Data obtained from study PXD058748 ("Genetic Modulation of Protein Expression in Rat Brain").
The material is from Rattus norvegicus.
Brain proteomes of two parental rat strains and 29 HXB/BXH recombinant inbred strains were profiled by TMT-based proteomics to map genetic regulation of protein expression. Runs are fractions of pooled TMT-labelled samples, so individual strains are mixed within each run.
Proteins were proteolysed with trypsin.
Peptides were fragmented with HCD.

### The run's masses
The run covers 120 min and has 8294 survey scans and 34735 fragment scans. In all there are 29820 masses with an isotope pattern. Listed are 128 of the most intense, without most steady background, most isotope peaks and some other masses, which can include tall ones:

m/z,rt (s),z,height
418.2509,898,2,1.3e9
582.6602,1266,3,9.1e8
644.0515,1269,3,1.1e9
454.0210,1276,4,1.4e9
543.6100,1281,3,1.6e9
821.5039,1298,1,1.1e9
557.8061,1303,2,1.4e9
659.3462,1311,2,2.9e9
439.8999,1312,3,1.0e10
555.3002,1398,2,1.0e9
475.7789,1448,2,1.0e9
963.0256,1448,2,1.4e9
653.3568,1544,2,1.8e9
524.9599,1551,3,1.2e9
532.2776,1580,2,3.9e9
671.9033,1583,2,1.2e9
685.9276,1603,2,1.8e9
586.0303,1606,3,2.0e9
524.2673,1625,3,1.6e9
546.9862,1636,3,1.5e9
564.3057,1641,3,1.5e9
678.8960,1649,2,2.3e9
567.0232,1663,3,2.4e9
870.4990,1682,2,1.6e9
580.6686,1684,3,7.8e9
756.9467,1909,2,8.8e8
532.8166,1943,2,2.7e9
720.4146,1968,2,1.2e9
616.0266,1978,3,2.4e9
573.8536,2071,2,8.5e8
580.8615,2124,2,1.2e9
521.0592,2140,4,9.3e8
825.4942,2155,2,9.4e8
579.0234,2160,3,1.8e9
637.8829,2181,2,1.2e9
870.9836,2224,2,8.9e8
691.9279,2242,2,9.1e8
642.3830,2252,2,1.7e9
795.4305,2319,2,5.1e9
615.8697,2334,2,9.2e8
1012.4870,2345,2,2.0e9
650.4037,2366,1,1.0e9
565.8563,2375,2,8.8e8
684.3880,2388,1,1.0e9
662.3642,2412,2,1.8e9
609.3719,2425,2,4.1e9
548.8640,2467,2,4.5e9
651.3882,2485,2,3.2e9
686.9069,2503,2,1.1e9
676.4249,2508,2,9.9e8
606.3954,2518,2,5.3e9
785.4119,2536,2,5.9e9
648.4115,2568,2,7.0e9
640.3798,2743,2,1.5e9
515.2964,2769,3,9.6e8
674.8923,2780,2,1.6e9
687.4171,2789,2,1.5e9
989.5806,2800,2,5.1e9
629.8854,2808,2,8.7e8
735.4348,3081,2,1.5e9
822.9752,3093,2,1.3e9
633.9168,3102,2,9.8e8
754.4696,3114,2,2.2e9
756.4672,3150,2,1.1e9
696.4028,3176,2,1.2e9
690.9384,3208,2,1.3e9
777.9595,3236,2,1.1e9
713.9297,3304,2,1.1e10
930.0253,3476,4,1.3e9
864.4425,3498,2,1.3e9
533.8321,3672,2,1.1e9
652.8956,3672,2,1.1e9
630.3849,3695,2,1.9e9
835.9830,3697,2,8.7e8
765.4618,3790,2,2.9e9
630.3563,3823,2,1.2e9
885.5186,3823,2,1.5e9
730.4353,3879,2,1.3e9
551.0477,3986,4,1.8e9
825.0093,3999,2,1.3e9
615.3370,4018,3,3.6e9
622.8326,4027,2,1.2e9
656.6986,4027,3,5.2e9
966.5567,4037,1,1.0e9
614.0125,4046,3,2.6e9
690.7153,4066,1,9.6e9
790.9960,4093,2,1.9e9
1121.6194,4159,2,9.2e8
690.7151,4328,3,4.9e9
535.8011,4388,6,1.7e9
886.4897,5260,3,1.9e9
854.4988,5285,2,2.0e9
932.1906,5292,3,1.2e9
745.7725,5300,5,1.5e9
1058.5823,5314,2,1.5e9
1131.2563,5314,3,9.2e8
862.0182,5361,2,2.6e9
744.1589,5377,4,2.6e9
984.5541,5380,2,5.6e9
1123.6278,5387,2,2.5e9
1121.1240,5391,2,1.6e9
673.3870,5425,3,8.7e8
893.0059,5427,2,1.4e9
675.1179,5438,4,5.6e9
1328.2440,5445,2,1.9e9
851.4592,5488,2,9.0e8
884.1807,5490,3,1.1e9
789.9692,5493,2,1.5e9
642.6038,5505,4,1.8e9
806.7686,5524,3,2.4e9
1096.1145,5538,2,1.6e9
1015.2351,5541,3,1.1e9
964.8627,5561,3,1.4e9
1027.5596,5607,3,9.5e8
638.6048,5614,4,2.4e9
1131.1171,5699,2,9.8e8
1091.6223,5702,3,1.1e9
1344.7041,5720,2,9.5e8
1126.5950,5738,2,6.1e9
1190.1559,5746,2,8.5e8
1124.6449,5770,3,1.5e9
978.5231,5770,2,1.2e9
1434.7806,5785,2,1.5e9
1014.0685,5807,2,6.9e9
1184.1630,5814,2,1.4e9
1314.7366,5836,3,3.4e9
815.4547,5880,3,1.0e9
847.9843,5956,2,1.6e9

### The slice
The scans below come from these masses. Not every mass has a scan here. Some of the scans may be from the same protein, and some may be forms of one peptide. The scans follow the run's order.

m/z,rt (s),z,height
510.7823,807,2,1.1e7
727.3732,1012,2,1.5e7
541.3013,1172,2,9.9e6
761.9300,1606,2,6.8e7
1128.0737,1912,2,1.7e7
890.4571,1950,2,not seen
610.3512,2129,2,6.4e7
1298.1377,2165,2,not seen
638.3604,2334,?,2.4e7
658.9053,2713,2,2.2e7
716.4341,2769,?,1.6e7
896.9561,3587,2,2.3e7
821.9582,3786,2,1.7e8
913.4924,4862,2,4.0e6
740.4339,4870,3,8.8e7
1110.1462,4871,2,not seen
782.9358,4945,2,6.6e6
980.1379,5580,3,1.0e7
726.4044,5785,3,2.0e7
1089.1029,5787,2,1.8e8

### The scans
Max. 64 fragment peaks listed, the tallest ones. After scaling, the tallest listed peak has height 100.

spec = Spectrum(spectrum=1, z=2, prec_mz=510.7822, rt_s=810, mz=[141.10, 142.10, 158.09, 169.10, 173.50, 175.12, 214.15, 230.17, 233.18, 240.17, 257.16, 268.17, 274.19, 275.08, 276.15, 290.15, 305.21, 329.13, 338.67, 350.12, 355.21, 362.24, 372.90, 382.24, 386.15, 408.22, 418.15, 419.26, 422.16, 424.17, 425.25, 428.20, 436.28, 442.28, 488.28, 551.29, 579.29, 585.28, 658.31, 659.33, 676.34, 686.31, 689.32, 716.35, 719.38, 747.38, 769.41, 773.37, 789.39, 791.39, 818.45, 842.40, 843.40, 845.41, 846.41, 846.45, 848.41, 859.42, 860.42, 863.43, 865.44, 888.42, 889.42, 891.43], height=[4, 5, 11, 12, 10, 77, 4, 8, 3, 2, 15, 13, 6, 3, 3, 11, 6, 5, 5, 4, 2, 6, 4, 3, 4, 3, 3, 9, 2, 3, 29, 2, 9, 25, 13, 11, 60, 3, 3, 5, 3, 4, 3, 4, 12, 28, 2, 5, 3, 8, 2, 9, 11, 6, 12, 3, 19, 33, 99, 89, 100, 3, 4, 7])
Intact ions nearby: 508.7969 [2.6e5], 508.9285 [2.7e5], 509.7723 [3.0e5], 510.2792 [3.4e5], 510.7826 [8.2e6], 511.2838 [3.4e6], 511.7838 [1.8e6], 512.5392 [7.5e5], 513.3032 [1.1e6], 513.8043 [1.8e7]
Annotation: y1 = 175.12, y2 = 274.19, y4 = 442.28, y6 = 659.33, b1 = 362.24, b2 = 419.26, b3 = 579.29, b4 = 676.34, b5 = 747.38, b6 = 846.45, y1-17 = 158.09, y2-17 = 257.16, y4-17 = 425.25, y5-17 = 585.28, a3 = 551.29, a5 = 719.38, a6 = 818.45, internal-PAV = 268.17, internal-C(+57.02)PA = 329.13, internal-GC(+57.02)PA = 386.15, internal-C(+57.02)PAV = 428.20, tag ion = 305.21
Top candidate: (+304.21)-GGC(+57.02)PAVR
P(correct): 99%
Source protein: Ras/Rap GTPase-activating protein SynGAP (Syngap1, Q9QUH6)

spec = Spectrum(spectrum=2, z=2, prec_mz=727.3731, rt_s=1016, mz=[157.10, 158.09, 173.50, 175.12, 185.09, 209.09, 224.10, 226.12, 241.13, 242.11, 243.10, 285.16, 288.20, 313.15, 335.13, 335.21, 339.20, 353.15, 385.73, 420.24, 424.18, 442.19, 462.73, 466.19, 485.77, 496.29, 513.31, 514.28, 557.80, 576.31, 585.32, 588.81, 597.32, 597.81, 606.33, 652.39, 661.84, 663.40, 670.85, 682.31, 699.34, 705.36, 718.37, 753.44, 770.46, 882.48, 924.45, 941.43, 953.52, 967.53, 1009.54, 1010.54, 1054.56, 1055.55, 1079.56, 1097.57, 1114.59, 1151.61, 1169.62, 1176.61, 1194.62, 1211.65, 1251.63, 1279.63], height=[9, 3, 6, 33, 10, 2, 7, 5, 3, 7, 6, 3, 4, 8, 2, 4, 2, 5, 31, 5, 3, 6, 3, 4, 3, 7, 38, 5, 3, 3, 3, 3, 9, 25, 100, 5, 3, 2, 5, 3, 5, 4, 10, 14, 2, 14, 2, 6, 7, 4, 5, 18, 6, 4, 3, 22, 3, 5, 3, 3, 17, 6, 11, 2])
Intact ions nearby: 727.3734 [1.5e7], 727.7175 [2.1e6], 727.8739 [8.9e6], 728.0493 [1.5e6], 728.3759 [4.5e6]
Annotation: y1 = 175.12, y2 = 288.20, y4 = 513.31, y6 = 770.46, y6^2 = 385.73, y8^2 = 485.77, y9^2 = 514.28, y10 = 1114.59, y10^2 = 557.80, y11 = 1211.65, y11^2 = 606.33, y12^2 = 670.85, b2 = 243.10, b9 = 941.43, b12 = 1279.63, y1-17 = 158.09, y4-17 = 496.29, y5-17 = 652.39, y6-17 = 753.44, y7-17 = 882.48, y8-17 = 953.52, y9-17 = 1010.54, y10-17 = 1097.57, y11-17 = 1194.62, y11-18^2 = 597.32, y11-17^2 = 597.81, y12-18^2 = 661.84, b5-18 = 466.19, a12 = 1251.63, parent-18^2 = 718.37, internal-PS-28 = 157.10, internal-PS = 185.09, internal-PSG-18 = 224.10, internal-PQ = 226.12, internal-PSG = 242.11, internal-PSGA = 313.15, internal-PQI = 339.20, internal-PSGAE = 442.19
Top candidate: (+42.01)-AEPSGAETRPQIR
P(correct): 99%
Source protein: Ubiquilin-4 (Ubqln4, D4A3P1)

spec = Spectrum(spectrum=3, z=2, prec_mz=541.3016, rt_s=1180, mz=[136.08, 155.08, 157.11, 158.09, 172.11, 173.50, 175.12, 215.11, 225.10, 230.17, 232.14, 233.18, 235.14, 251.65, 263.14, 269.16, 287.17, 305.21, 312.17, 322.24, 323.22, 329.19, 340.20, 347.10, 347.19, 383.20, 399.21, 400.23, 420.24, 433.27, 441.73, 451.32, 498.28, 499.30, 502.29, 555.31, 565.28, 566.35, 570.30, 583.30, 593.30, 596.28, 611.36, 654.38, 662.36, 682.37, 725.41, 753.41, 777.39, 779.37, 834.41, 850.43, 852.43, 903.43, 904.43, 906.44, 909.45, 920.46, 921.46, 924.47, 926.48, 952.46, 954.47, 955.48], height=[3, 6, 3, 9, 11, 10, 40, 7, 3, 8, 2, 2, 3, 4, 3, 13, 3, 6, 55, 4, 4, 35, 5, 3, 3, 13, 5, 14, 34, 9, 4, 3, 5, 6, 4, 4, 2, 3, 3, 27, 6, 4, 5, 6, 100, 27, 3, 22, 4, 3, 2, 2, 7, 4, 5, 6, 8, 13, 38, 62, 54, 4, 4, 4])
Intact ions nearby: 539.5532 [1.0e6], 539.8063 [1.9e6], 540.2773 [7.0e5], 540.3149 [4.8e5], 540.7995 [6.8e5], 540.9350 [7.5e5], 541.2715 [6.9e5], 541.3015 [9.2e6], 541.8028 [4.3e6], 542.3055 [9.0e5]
Annotation: y1 = 175.12, y2 = 232.14, y3 = 329.19, y4 = 400.23, y5 = 499.30, y6 = 662.36, b1 = 420.24, b2 = 583.30, b3 = 682.37, b4 = 753.41, y1-18 = 157.11, y1-17 = 158.09, y2-17 = 215.11, y3-17 = 312.17, y4-17 = 383.20, a2 = 555.31, a3 = 654.38, a4 = 725.41, internal-PG = 155.08, internal-YV-28 = 235.14, internal-YV = 263.14, immonium Y = 136.08, tag ion = 305.21
Top candidate: (+304.21)-DYVAPGR
P(correct): 99%
Source protein: Haptoglobin (Hp, P06866)

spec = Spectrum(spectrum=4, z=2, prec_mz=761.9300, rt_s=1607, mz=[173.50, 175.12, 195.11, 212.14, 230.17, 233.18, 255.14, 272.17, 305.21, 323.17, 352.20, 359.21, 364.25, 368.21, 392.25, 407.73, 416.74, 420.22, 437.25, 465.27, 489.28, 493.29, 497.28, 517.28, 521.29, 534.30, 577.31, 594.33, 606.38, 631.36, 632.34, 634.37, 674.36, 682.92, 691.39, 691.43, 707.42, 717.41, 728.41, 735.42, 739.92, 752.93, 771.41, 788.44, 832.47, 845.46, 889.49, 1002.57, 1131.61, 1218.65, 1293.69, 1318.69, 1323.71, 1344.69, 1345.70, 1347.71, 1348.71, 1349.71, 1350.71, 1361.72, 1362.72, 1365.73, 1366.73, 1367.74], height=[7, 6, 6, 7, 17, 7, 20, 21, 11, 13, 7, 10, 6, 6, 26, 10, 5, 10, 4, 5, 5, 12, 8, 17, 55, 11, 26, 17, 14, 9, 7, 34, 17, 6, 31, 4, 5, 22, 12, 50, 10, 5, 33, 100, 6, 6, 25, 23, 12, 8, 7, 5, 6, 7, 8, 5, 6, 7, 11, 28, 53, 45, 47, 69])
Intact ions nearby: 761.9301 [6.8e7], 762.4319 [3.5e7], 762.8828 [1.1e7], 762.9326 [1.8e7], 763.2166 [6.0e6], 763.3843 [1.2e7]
Annotation: y1 = 175.12, y2 = 272.17, y4 = 497.28, y5 = 594.33, y6 = 691.39, y7 = 788.44, y8 = 889.49, y9 = 1002.57, y10 = 1131.61, b1 = 392.25, b2 = 521.29, b3 = 634.37, b4 = 735.42, b5 = 832.47, y2-17 = 255.14, y5-17 = 577.31, y6-17 = 674.36, y7-17 = 771.41, b4-18 = 717.41, a1 = 364.25, a2 = 493.29, a3 = 606.38, a4 = 707.42, parent-18^2 = 752.93, internal-PP = 195.11, internal-PPQ = 323.17, internal-PPPQ = 420.22, internal-PPPPQ = 517.28, tag ion = 305.21
Top candidate: (+304.21)-SEITPPPPQPR
P(correct): 99%
Source protein: Dihydrolipoamide acetyltransferase component of pyruvate dehydrogenase complex (Dbt, F7EMY8)

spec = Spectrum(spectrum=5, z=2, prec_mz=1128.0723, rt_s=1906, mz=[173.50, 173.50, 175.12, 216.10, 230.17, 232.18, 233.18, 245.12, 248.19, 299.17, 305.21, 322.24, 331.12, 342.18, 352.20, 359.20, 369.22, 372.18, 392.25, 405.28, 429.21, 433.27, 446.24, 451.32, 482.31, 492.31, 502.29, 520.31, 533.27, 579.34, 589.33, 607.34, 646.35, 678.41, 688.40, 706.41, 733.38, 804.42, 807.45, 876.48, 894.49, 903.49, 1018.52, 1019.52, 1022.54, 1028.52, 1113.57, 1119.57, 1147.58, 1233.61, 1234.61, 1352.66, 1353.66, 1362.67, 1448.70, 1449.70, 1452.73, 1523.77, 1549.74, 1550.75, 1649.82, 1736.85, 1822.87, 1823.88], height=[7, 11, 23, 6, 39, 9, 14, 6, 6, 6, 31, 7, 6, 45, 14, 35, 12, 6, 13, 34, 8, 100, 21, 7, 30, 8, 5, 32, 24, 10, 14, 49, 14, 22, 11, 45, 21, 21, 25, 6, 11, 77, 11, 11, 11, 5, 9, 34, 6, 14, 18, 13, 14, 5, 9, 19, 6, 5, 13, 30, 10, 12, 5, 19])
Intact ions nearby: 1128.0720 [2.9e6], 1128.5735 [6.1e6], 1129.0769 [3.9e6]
Annotation: y1 = 175.12, y3 = 359.20, y4 = 446.24, y5 = 533.27, y6 = 646.35, y7 = 733.38, y8 = 804.42, y9 = 903.49, y10 = 1018.52, y12 = 1233.61, y14 = 1448.70, y15 = 1549.74, y18 = 1822.87, b1 = 433.27, b2 = 520.31, b3 = 607.34, b4 = 706.41, b5 = 807.45, b6 = 894.49, b7 = 1022.54, b10 = 1352.66, y2-17 = 245.12, y3-17 = 342.18, y4-17 = 429.21, b2-18 = 502.29, b3-18 = 589.33, b4-18 = 688.40, b6-18 = 876.48, a1 = 405.28, a2 = 492.31, a3 = 579.34, a4 = 678.41, parent-17^2 = 1119.57, internal-SQ = 216.10, internal-SQD = 331.12, tag ion = 305.21, y10 13C = 1019.52, y12 13C = 1234.61, b10 13C = 1353.66
Top candidate: (+304.21)-QSSVTSQSQDVASLSSPSR
P(correct): 99%
Source protein: Isoform WB of Plasma membrane calcium-transporting ATPase 2 (Atp2b2, P11506-1)

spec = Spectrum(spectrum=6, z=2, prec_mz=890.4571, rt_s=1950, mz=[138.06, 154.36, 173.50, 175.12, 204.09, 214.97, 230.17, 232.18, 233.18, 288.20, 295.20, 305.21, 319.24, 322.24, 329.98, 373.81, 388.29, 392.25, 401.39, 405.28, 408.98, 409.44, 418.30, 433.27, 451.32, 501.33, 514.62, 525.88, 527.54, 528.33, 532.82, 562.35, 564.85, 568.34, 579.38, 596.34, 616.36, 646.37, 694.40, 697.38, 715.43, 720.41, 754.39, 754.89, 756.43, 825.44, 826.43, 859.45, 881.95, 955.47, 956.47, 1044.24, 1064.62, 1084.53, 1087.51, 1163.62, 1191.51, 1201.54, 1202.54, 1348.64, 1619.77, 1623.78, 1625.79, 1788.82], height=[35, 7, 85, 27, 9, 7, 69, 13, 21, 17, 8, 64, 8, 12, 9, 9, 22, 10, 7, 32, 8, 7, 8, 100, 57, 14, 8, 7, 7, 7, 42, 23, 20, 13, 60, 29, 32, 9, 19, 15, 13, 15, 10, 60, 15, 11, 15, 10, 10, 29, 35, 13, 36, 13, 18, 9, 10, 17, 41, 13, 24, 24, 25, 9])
Annotation: y1 = 451.32, y2 = 579.38, y3 = 694.40, y4 = 825.44, b1 = 433.27, b2 = 596.34, b3 = 697.38, b4 = 826.43, b5 = 955.47, b7 = 1201.54, y2-17 = 562.35, a1 = 405.28, a2 = 568.34, tag ion = 305.21
Top candidate: (+304.21)-QYTEEMDQK(+304.21)
P(correct): 99%
Source protein: Meiosis regulator for oocyte development (Mios, D3Z9C0)

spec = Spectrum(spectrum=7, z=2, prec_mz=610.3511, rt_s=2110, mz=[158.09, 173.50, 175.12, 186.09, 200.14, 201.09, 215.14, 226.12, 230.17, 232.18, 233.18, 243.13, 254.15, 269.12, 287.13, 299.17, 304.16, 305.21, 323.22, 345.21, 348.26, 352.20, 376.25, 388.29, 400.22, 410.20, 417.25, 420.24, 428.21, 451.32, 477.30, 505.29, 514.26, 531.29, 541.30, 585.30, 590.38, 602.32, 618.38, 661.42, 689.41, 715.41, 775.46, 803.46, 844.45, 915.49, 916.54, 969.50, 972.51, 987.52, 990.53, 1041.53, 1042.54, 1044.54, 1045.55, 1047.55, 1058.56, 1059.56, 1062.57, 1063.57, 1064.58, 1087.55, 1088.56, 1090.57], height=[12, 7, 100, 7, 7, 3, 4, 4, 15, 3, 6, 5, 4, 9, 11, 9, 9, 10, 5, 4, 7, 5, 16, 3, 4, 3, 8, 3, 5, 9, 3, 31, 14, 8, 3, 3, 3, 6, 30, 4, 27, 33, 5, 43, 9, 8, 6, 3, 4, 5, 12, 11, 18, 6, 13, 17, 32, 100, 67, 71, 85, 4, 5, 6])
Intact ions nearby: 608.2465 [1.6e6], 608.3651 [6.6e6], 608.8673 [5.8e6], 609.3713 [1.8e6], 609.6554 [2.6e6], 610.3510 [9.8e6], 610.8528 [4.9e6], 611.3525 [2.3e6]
Annotation: y1 = 175.12, y2 = 304.16, y3 = 417.25, y4 = 531.29, y5 = 602.32, y6 = 715.41, y7 = 844.45, b1 = 376.25, b2 = 505.29, b3 = 618.38, b4 = 689.41, b5 = 803.46, b6 = 916.54, y1-17 = 158.09, y2-17 = 287.13, y3-17 = 400.22, y4-17 = 514.26, y5-17 = 585.30, a1 = 348.26, a2 = 477.30, a3 = 590.38, a4 = 661.42, a5 = 775.46, internal-LAN = 299.17, internal-ELAN = 428.21, tag ion = 305.21
Top candidate: (+304.21)-AELANIER
P(correct): 99%
Source protein: STE20-like serine/threonine-protein kinase (Slk, O08815)

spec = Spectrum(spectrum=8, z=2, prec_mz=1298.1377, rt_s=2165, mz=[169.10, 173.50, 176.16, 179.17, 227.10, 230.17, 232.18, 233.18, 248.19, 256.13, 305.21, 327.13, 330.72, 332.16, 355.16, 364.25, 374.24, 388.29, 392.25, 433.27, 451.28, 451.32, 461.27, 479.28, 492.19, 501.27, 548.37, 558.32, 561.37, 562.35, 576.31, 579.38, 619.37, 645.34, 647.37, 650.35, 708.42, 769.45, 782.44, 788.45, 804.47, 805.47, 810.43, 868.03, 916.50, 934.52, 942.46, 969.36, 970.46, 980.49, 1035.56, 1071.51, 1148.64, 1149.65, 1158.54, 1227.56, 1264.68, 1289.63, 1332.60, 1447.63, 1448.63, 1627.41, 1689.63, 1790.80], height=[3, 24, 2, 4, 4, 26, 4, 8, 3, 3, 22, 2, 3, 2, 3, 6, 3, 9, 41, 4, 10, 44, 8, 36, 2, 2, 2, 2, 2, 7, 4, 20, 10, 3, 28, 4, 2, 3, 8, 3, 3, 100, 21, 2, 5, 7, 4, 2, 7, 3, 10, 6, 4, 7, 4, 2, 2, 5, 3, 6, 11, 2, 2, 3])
Annotation: y1 = 451.32, y2 = 579.38, y3 = 708.42, y4 = 805.47, y5 = 934.52, y6 = 1035.56, y7 = 1148.64, b1 = 392.25, b2 = 479.28, b4 = 647.37, b5 = 810.43, b6 = 970.46, b7 = 1071.51, b8 = 1158.54, b10 = 1332.60, b11 = 1447.63, b14 = 1790.80, y2-18 = 561.37, y2-17 = 562.35, y4-17 = 788.45, y5-18 = 916.50, b2-18 = 461.27, b3-18 = 558.32, b9-18 = 1227.56, a1 = 364.25, a2 = 451.28, a4 = 619.37, a5 = 782.44, a6 = 942.46, parent-17^2 = 1289.63, internal-PA = 169.10, internal-EP = 227.10, internal-SPA = 256.13, internal-PAY = 332.16, internal-PEQ = 355.16, internal-PAYC(+57.02) = 492.19, tag ion = 305.21
Top candidate: (+304.21)-SSPAYC(+57.02)TSSSDITEPEQK(+304.21)
P(correct): 99%
Source protein: Ras/Rap GTPase-activating protein SynGAP (Syngap1, Q9QUH6)

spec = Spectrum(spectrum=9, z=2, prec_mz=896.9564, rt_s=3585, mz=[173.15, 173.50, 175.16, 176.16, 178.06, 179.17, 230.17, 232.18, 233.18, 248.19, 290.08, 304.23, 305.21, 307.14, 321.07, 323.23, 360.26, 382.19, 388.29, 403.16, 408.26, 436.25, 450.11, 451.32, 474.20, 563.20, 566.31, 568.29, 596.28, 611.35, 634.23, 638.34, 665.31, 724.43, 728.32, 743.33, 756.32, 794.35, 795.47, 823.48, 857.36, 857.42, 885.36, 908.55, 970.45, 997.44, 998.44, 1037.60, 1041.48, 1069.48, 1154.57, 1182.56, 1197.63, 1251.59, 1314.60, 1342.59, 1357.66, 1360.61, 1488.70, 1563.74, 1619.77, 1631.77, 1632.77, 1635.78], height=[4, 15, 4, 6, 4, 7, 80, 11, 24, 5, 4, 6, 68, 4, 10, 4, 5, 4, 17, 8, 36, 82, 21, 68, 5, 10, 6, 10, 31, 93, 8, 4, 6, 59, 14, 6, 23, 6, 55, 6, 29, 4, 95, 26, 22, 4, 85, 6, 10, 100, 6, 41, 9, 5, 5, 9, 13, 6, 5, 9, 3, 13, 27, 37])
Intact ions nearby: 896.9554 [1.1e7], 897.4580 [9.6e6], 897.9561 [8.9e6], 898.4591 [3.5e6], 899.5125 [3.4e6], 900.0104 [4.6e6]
Annotation: y1 = 451.32, y2 = 611.35, y3 = 724.43, y4 = 795.47, y5 = 908.55, y6 = 1037.60, y7 = 1197.63, y8 = 1357.66, b1 = 436.25, b2 = 596.28, b3 = 756.32, b4 = 885.36, b5 = 998.44, b6 = 1069.48, b7 = 1182.56, b8 = 1342.59, a1 = 408.26, a2 = 568.29, a3 = 728.32, a4 = 857.36, a5 = 970.45, a6 = 1041.48, a7 = 1154.57, a8 = 1314.60, internal-C(+57.02)E = 290.08, internal-C(+57.02)C(+57.02) = 321.07, internal-C(+57.02)EL = 403.16, internal-C(+57.02)C(+57.02)E = 450.11, internal-C(+57.02)ELA = 474.20, internal-C(+57.02)C(+57.02)EL = 563.20, tag ion = 305.21
Top candidate: (+304.21)-MC(+57.02)C(+57.02)ELALC(+57.02)K(+304.21)
P(correct): 99%
Source protein: Ras/Rap GTPase-activating protein SynGAP (Syngap1, Q9QUH6)

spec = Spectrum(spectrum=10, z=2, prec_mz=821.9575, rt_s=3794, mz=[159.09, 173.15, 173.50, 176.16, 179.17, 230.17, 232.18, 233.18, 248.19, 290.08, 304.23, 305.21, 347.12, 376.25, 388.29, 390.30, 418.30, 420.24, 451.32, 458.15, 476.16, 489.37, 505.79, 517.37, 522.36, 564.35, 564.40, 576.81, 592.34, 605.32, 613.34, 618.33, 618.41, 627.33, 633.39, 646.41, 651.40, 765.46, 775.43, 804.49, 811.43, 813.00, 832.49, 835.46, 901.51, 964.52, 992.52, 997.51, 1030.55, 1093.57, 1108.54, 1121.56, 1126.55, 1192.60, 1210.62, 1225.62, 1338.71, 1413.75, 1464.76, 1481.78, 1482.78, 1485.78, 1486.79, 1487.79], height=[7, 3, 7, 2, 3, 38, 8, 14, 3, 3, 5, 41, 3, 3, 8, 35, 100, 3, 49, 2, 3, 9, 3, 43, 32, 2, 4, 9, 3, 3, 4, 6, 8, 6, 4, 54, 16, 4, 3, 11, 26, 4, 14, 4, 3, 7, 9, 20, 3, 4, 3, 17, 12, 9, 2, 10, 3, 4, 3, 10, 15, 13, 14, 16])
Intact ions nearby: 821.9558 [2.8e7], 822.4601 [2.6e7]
Annotation: y1 = 451.32, y2 = 522.36, y3 = 651.40, y4 = 811.43, y5 = 997.51, y6 = 1126.55, y7 = 1225.62, b1 = 418.30, b2 = 517.37, b3 = 646.41, b4 = 832.49, b5 = 992.52, b6 = 1121.56, b7 = 1192.60, y3-18 = 633.39, y6-18 = 1108.54, a1 = 390.30, a2 = 489.37, a3 = 618.41, a4 = 804.49, a5 = 964.52, a6 = 1093.57, internal-C(+57.02)E = 290.08, internal-WC(+57.02) = 347.12, internal-EWC(+57.02)-18 = 458.15, internal-EWC(+57.02) = 476.16, immonium W = 159.09, tag ion = 305.21
Top candidate: (+304.21)-LVEWC(+57.02)EAK(+304.21)
P(correct): 99%
Source protein: Rap1 GTPase-GDP dissociation stimulator 1 (Rap1gds1, A0A0G2K1D2)

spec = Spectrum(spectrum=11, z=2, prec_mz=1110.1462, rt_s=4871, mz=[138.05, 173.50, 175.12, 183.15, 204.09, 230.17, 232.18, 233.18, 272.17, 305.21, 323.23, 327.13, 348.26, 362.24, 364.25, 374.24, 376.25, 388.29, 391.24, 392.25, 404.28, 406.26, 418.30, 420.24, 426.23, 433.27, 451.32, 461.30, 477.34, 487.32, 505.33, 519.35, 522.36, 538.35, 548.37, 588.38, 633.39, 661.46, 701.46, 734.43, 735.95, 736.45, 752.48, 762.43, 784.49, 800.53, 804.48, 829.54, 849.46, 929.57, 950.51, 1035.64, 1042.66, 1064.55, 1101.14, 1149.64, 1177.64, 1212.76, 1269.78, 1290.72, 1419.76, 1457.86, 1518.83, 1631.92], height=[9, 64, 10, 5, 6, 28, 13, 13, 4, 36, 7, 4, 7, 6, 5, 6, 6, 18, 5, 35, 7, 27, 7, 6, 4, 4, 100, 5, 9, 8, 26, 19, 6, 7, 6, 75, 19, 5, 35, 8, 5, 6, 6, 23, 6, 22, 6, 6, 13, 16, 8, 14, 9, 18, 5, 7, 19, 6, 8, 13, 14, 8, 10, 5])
Annotation: y1 = 451.32, y2 = 588.38, y3 = 701.46, y4 = 800.53, y5 = 929.57, y6 = 1042.66, y8 = 1212.76, y9 = 1269.78, y11 = 1457.86, b1 = 392.25, b2 = 505.33, b3 = 633.39, b4 = 762.43, b5 = 849.46, b6 = 950.51, b8 = 1064.55, b9 = 1177.64, b10 = 1290.72, b11 = 1419.76, b12 = 1518.83, b13 = 1631.92, b2-18 = 487.32, a1 = 364.25, a2 = 477.34, a4 = 734.43, a9 = 1149.64, parent-18^2 = 1101.14, tag ion = 305.21
Top candidate: (+304.21)-SIQESTGGIIEVLHK(+304.21)
P(correct): 99%
Source protein: Peroxisomal multifunctional enzyme type 2 (Hsd17b4, P97852)

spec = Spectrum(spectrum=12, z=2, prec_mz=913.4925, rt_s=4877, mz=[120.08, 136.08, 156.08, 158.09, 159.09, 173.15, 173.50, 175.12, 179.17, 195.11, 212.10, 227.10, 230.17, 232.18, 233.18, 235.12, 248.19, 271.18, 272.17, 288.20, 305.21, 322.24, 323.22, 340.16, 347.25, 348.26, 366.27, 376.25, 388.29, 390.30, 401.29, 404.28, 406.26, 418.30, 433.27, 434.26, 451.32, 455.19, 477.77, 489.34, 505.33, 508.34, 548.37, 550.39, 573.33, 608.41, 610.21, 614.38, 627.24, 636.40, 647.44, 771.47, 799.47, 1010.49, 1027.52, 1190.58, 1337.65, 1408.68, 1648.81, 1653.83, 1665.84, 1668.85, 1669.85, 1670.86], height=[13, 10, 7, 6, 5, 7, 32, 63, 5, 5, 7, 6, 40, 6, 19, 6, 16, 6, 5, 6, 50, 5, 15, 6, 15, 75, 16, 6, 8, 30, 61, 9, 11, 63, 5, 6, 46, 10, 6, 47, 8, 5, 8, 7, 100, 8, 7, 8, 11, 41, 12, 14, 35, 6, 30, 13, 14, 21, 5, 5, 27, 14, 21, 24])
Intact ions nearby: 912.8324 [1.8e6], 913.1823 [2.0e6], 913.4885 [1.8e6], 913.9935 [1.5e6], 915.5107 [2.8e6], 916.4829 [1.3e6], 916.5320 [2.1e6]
Annotation: y1 = 175.12, y2 = 288.20, y3 = 401.29, y5 = 573.33, y9 = 1027.52, y10 = 1190.58, y11 = 1337.65, y12 = 1408.68, b1 = 418.30, b2 = 489.34, b3 = 636.40, b4 = 799.47, y1-17 = 158.09, y2-17 = 271.18, y9-17 = 1010.49, a1 = 390.30, a3 = 608.41, a4 = 771.47, internal-PN = 212.10, internal-PNQ = 340.16, internal-PNQD = 455.19, internal-PNQDGD = 627.24, immonium F = 120.08, immonium Y = 136.08, tag ion = 305.21
Top candidate: (+304.21)-LAFYPNQDGDILR
P(correct): 99%
Source protein: GTPase activating protein and VPS9 domains 1 (Gapvd1, D4A022)

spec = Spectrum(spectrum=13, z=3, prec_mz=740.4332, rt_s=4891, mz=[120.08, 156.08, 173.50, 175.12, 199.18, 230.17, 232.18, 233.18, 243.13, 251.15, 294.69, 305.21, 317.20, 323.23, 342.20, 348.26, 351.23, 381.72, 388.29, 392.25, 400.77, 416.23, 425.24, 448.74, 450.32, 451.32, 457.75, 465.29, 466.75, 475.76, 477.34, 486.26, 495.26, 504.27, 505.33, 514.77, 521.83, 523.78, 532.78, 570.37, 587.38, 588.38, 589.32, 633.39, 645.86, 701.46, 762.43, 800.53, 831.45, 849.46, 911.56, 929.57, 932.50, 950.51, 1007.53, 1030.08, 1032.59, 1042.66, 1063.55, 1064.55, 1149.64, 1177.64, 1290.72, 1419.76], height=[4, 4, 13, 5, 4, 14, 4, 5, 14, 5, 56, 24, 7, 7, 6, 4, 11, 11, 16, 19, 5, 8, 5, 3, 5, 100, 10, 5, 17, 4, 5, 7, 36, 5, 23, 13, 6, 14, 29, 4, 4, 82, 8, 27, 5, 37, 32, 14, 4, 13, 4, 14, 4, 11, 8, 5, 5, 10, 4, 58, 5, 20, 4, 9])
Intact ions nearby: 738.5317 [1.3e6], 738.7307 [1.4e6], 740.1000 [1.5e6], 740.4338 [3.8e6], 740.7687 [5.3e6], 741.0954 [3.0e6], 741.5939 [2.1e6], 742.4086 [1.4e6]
Same neutral mass as scan 11, in a different charge state and at about the same time. Shared peaks include that scan's b10, b11, y1, y2, y3, y4, y5 and y6.
Annotation: y1 = 451.32, y2 = 588.38, y2^2 = 294.69, y3 = 701.46, y3^2 = 351.23, y4 = 800.53, y4^2 = 400.77, y5 = 929.57, y5^2 = 465.29, y6 = 1042.66, y6^2 = 521.83, b1 = 392.25, b2 = 505.33, b3 = 633.39, b4 = 762.43, b5 = 849.46, b6 = 950.51, b7 = 1007.53, b8 = 1064.55, b9 = 1177.64, b10 = 1290.72, b11 = 1419.76, y2-18 = 570.37, y5-18 = 911.56, b5-18 = 831.45, b6-18 = 932.50, a2 = 477.34, a9 = 1149.64, internal-IE = 243.13, internal-LH = 251.15, internal-IEV = 342.20, tag ion = 305.21
Top candidate: (+304.21)-SIQESTGGIIEVLHK(+304.21)
P(correct): 99%
Source protein: Peroxisomal multifunctional enzyme type 2 (Hsd17b4, P97852)

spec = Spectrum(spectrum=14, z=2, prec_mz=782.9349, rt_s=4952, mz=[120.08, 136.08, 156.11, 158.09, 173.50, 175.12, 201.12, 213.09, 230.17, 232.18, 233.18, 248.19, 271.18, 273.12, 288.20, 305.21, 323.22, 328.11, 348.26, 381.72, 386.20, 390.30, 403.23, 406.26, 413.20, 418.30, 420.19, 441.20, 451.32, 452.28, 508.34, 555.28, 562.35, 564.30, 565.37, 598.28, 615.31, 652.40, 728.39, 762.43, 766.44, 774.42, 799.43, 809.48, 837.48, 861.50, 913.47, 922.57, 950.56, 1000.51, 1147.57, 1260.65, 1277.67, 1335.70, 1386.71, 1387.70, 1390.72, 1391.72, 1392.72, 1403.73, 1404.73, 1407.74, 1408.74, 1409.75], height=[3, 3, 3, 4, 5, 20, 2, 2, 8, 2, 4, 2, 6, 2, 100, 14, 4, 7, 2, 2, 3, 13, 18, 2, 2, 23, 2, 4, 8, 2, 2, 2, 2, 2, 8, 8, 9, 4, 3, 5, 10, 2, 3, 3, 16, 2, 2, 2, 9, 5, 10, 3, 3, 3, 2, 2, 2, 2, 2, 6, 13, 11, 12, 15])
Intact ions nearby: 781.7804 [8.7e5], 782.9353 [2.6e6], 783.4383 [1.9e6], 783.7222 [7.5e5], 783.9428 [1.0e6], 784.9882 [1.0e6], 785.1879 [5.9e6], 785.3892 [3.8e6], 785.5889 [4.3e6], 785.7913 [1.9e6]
Annotation: y1 = 175.12, y2 = 288.20, y3 = 403.23, y5 = 615.31, y6 = 728.39, y7 = 799.43, y8 = 913.47, y9 = 1000.51, y10 = 1147.57, b1 = 418.30, b2 = 565.37, b3 = 652.40, b4 = 766.44, b5 = 837.48, b6 = 950.56, b9 = 1277.67, y1-17 = 158.09, y2-17 = 271.18, y3-17 = 386.20, y5-17 = 598.28, a1 = 390.30, a5 = 809.48, a6 = 922.57, parent-17^2 = 774.42, internal-PD = 213.09, internal-SNA = 273.12, internal-PDD = 328.11, internal-FSNA = 420.19, internal-LPDD = 441.20, immonium F = 120.08, tag ion = 305.21
Top candidate: (+304.21)-IFSNALPDDLR
P(correct): 99%
Source protein: Nuclear receptor-binding protein 2 (Nrbp2, A6HS58)

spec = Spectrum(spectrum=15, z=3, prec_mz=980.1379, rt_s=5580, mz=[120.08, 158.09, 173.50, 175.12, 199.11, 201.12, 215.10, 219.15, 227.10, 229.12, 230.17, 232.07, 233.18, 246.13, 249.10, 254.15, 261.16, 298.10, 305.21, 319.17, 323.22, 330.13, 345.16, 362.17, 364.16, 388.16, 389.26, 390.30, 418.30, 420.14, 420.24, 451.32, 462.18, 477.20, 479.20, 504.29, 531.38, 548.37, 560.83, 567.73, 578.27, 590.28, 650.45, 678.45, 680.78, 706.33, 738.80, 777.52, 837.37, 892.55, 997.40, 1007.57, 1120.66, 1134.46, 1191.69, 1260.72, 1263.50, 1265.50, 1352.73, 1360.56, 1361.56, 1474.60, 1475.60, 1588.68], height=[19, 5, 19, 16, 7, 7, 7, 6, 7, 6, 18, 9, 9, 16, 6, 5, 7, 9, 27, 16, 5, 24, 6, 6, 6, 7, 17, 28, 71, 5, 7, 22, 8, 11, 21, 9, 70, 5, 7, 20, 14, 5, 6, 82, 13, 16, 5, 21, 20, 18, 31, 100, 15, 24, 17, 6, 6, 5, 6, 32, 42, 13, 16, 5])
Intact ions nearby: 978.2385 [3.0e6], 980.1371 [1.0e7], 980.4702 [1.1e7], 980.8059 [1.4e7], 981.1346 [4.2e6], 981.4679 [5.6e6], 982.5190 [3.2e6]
Annotation: y1 = 175.12, y3 = 319.17, y4 = 479.20, y5 = 578.27, y6 = 706.33, y7 = 837.37, y8 = 997.40, y9 = 1134.46, y9^2 = 567.73, y10 = 1263.50, y11 = 1360.56, y11^2 = 680.78, y12 = 1474.60, b1 = 418.30, b2 = 531.38, b3 = 678.45, b4 = 777.52, b5 = 892.55, b6 = 1007.57, b7 = 1120.66, b8 = 1191.69, y1-17 = 158.09, y4-17 = 462.18, y6-17^2 = 345.16, a1 = 390.30, a3 = 650.45, internal-PE-28 = 199.11, internal-DI-28 = 201.12, internal-VD = 215.10, internal-PE = 227.10, internal-DI = 229.12, internal-AC(+57.02) = 232.07, internal-LF = 261.16, internal-HC(+57.02) = 298.10, internal-VDD = 330.13, internal-FVD = 362.17, internal-PEH = 364.16, internal-C(+57.02)IN = 388.16, internal-C(+57.02)MQ = 420.14, internal-FVDD = 477.20, immonium F = 120.08, tag ion = 305.21, y11 13C = 1361.56, y12 13C = 1475.60
Top candidate: (+304.21)-ILFVDDIAC(+57.02)INPEHC(+57.02)MQVC(+57.02)GSR
P(correct): 99%
Source protein: Sodium/myo-inositol cotransporter (Slc5a3, A0A8I6GM79)

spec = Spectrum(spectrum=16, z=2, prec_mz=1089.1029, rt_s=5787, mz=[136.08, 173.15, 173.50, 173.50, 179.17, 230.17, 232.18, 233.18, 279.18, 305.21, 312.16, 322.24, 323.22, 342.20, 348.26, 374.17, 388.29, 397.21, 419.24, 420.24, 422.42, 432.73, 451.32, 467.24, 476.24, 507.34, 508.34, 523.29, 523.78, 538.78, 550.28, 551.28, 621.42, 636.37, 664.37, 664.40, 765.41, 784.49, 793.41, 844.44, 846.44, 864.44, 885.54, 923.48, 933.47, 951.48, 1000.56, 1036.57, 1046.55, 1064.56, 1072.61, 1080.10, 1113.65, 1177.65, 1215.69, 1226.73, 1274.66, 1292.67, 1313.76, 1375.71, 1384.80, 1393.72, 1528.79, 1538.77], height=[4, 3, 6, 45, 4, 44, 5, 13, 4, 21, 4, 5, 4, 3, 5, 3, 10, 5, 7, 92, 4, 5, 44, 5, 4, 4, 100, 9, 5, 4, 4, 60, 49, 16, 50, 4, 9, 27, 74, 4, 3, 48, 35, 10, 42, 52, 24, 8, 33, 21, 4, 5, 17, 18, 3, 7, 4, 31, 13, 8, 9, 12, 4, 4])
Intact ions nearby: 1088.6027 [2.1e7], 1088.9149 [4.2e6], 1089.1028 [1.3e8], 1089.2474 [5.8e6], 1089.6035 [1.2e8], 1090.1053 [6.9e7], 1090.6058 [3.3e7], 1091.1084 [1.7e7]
Annotation: y1 = 451.32, y2 = 508.34, y3 = 621.42, y4 = 784.49, y5 = 885.54, y6 = 1000.56, y7 = 1113.65, y8 = 1226.73, y9 = 1313.76, y10 = 1384.80, b1 = 420.24, b2 = 551.28, b3 = 664.37, b4 = 793.41, b5 = 864.44, b6 = 951.48, b7 = 1064.56, b8 = 1177.65, b9 = 1292.67, b10 = 1393.72, b5-18 = 846.44, b6-18 = 933.47, b7-18 = 1046.55, b9-18 = 1274.66, b10-18 = 1375.71, b11-18 = 1538.77, a2 = 523.29, a3 = 636.37, a4 = 765.41, a6 = 923.48, a7 = 1036.57, parent-18^2 = 1080.10, internal-ILD = 342.20, internal-MLE = 374.17, immonium Y = 136.08, tag ion = 305.21
Top candidate: (+304.21)-DMLEASILDTYLGK(+304.21)
P(correct): 99%
Source protein: T-complex protein 1 subunit theta (Cct8, D4ACB8)

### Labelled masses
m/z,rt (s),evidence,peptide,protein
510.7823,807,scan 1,(+304.21)-GGC(+57.02)PAVR,Syngap1
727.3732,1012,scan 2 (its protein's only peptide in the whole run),(+42.01)-AEPSGAETRPQIR,Ubqln4 (rests on one peptide)
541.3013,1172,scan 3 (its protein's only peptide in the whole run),(+304.21)-DYVAPGR,Hp (rests on one peptide)
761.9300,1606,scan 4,(+304.21)-SEITPPPPQPR,Dbt
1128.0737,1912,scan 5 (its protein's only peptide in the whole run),(+304.21)-QSSVTSQSQDVASLSSPSR,Atp2b2 (rests on one peptide)
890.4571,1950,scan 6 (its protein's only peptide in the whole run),(+304.21)-QYTEEMDQK(+304.21),Mios (rests on one peptide)
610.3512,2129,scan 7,(+304.21)-AELANIER,Slk
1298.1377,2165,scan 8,(+304.21)-SSPAYC(+57.02)TSSSDITEPEQK(+304.21),Syngap1
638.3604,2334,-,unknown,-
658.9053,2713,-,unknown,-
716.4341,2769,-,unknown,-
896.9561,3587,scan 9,(+304.21)-MC(+57.02)C(+57.02)ELALC(+57.02)K(+304.21),Syngap1
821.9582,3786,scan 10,(+304.21)-LVEWC(+57.02)EAK(+304.21),Rap1gds1
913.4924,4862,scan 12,(+304.21)-LAFYPNQDGDILR,Gapvd1
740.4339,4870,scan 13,(+304.21)-SIQESTGGIIEVLHK(+304.21),Hsd17b4
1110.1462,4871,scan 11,(+304.21)-SIQESTGGIIEVLHK(+304.21),Hsd17b4
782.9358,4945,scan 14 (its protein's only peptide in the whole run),(+304.21)-IFSNALPDDLR,Nrbp2 (rests on one peptide)
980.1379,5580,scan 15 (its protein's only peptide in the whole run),(+304.21)-ILFVDDIAC(+57.02)INPEHC(+57.02)MQVC(+57.02)GSR,Slc5a3 (rests on one peptide)
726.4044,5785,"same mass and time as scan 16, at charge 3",(+304.21)-DMLEASILDTYLGK(+304.21),Cct8
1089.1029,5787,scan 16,(+304.21)-DMLEASILDTYLGK(+304.21),Cct8

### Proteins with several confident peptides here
- Scans 1, 8 and 9: 3 peptides of Ras/Rap GTPase-activating protein SynGAP (Syngap1, Q9QUH6). These scans cover residues 395-401, 545-553 and 816-833 of its 1308 residues.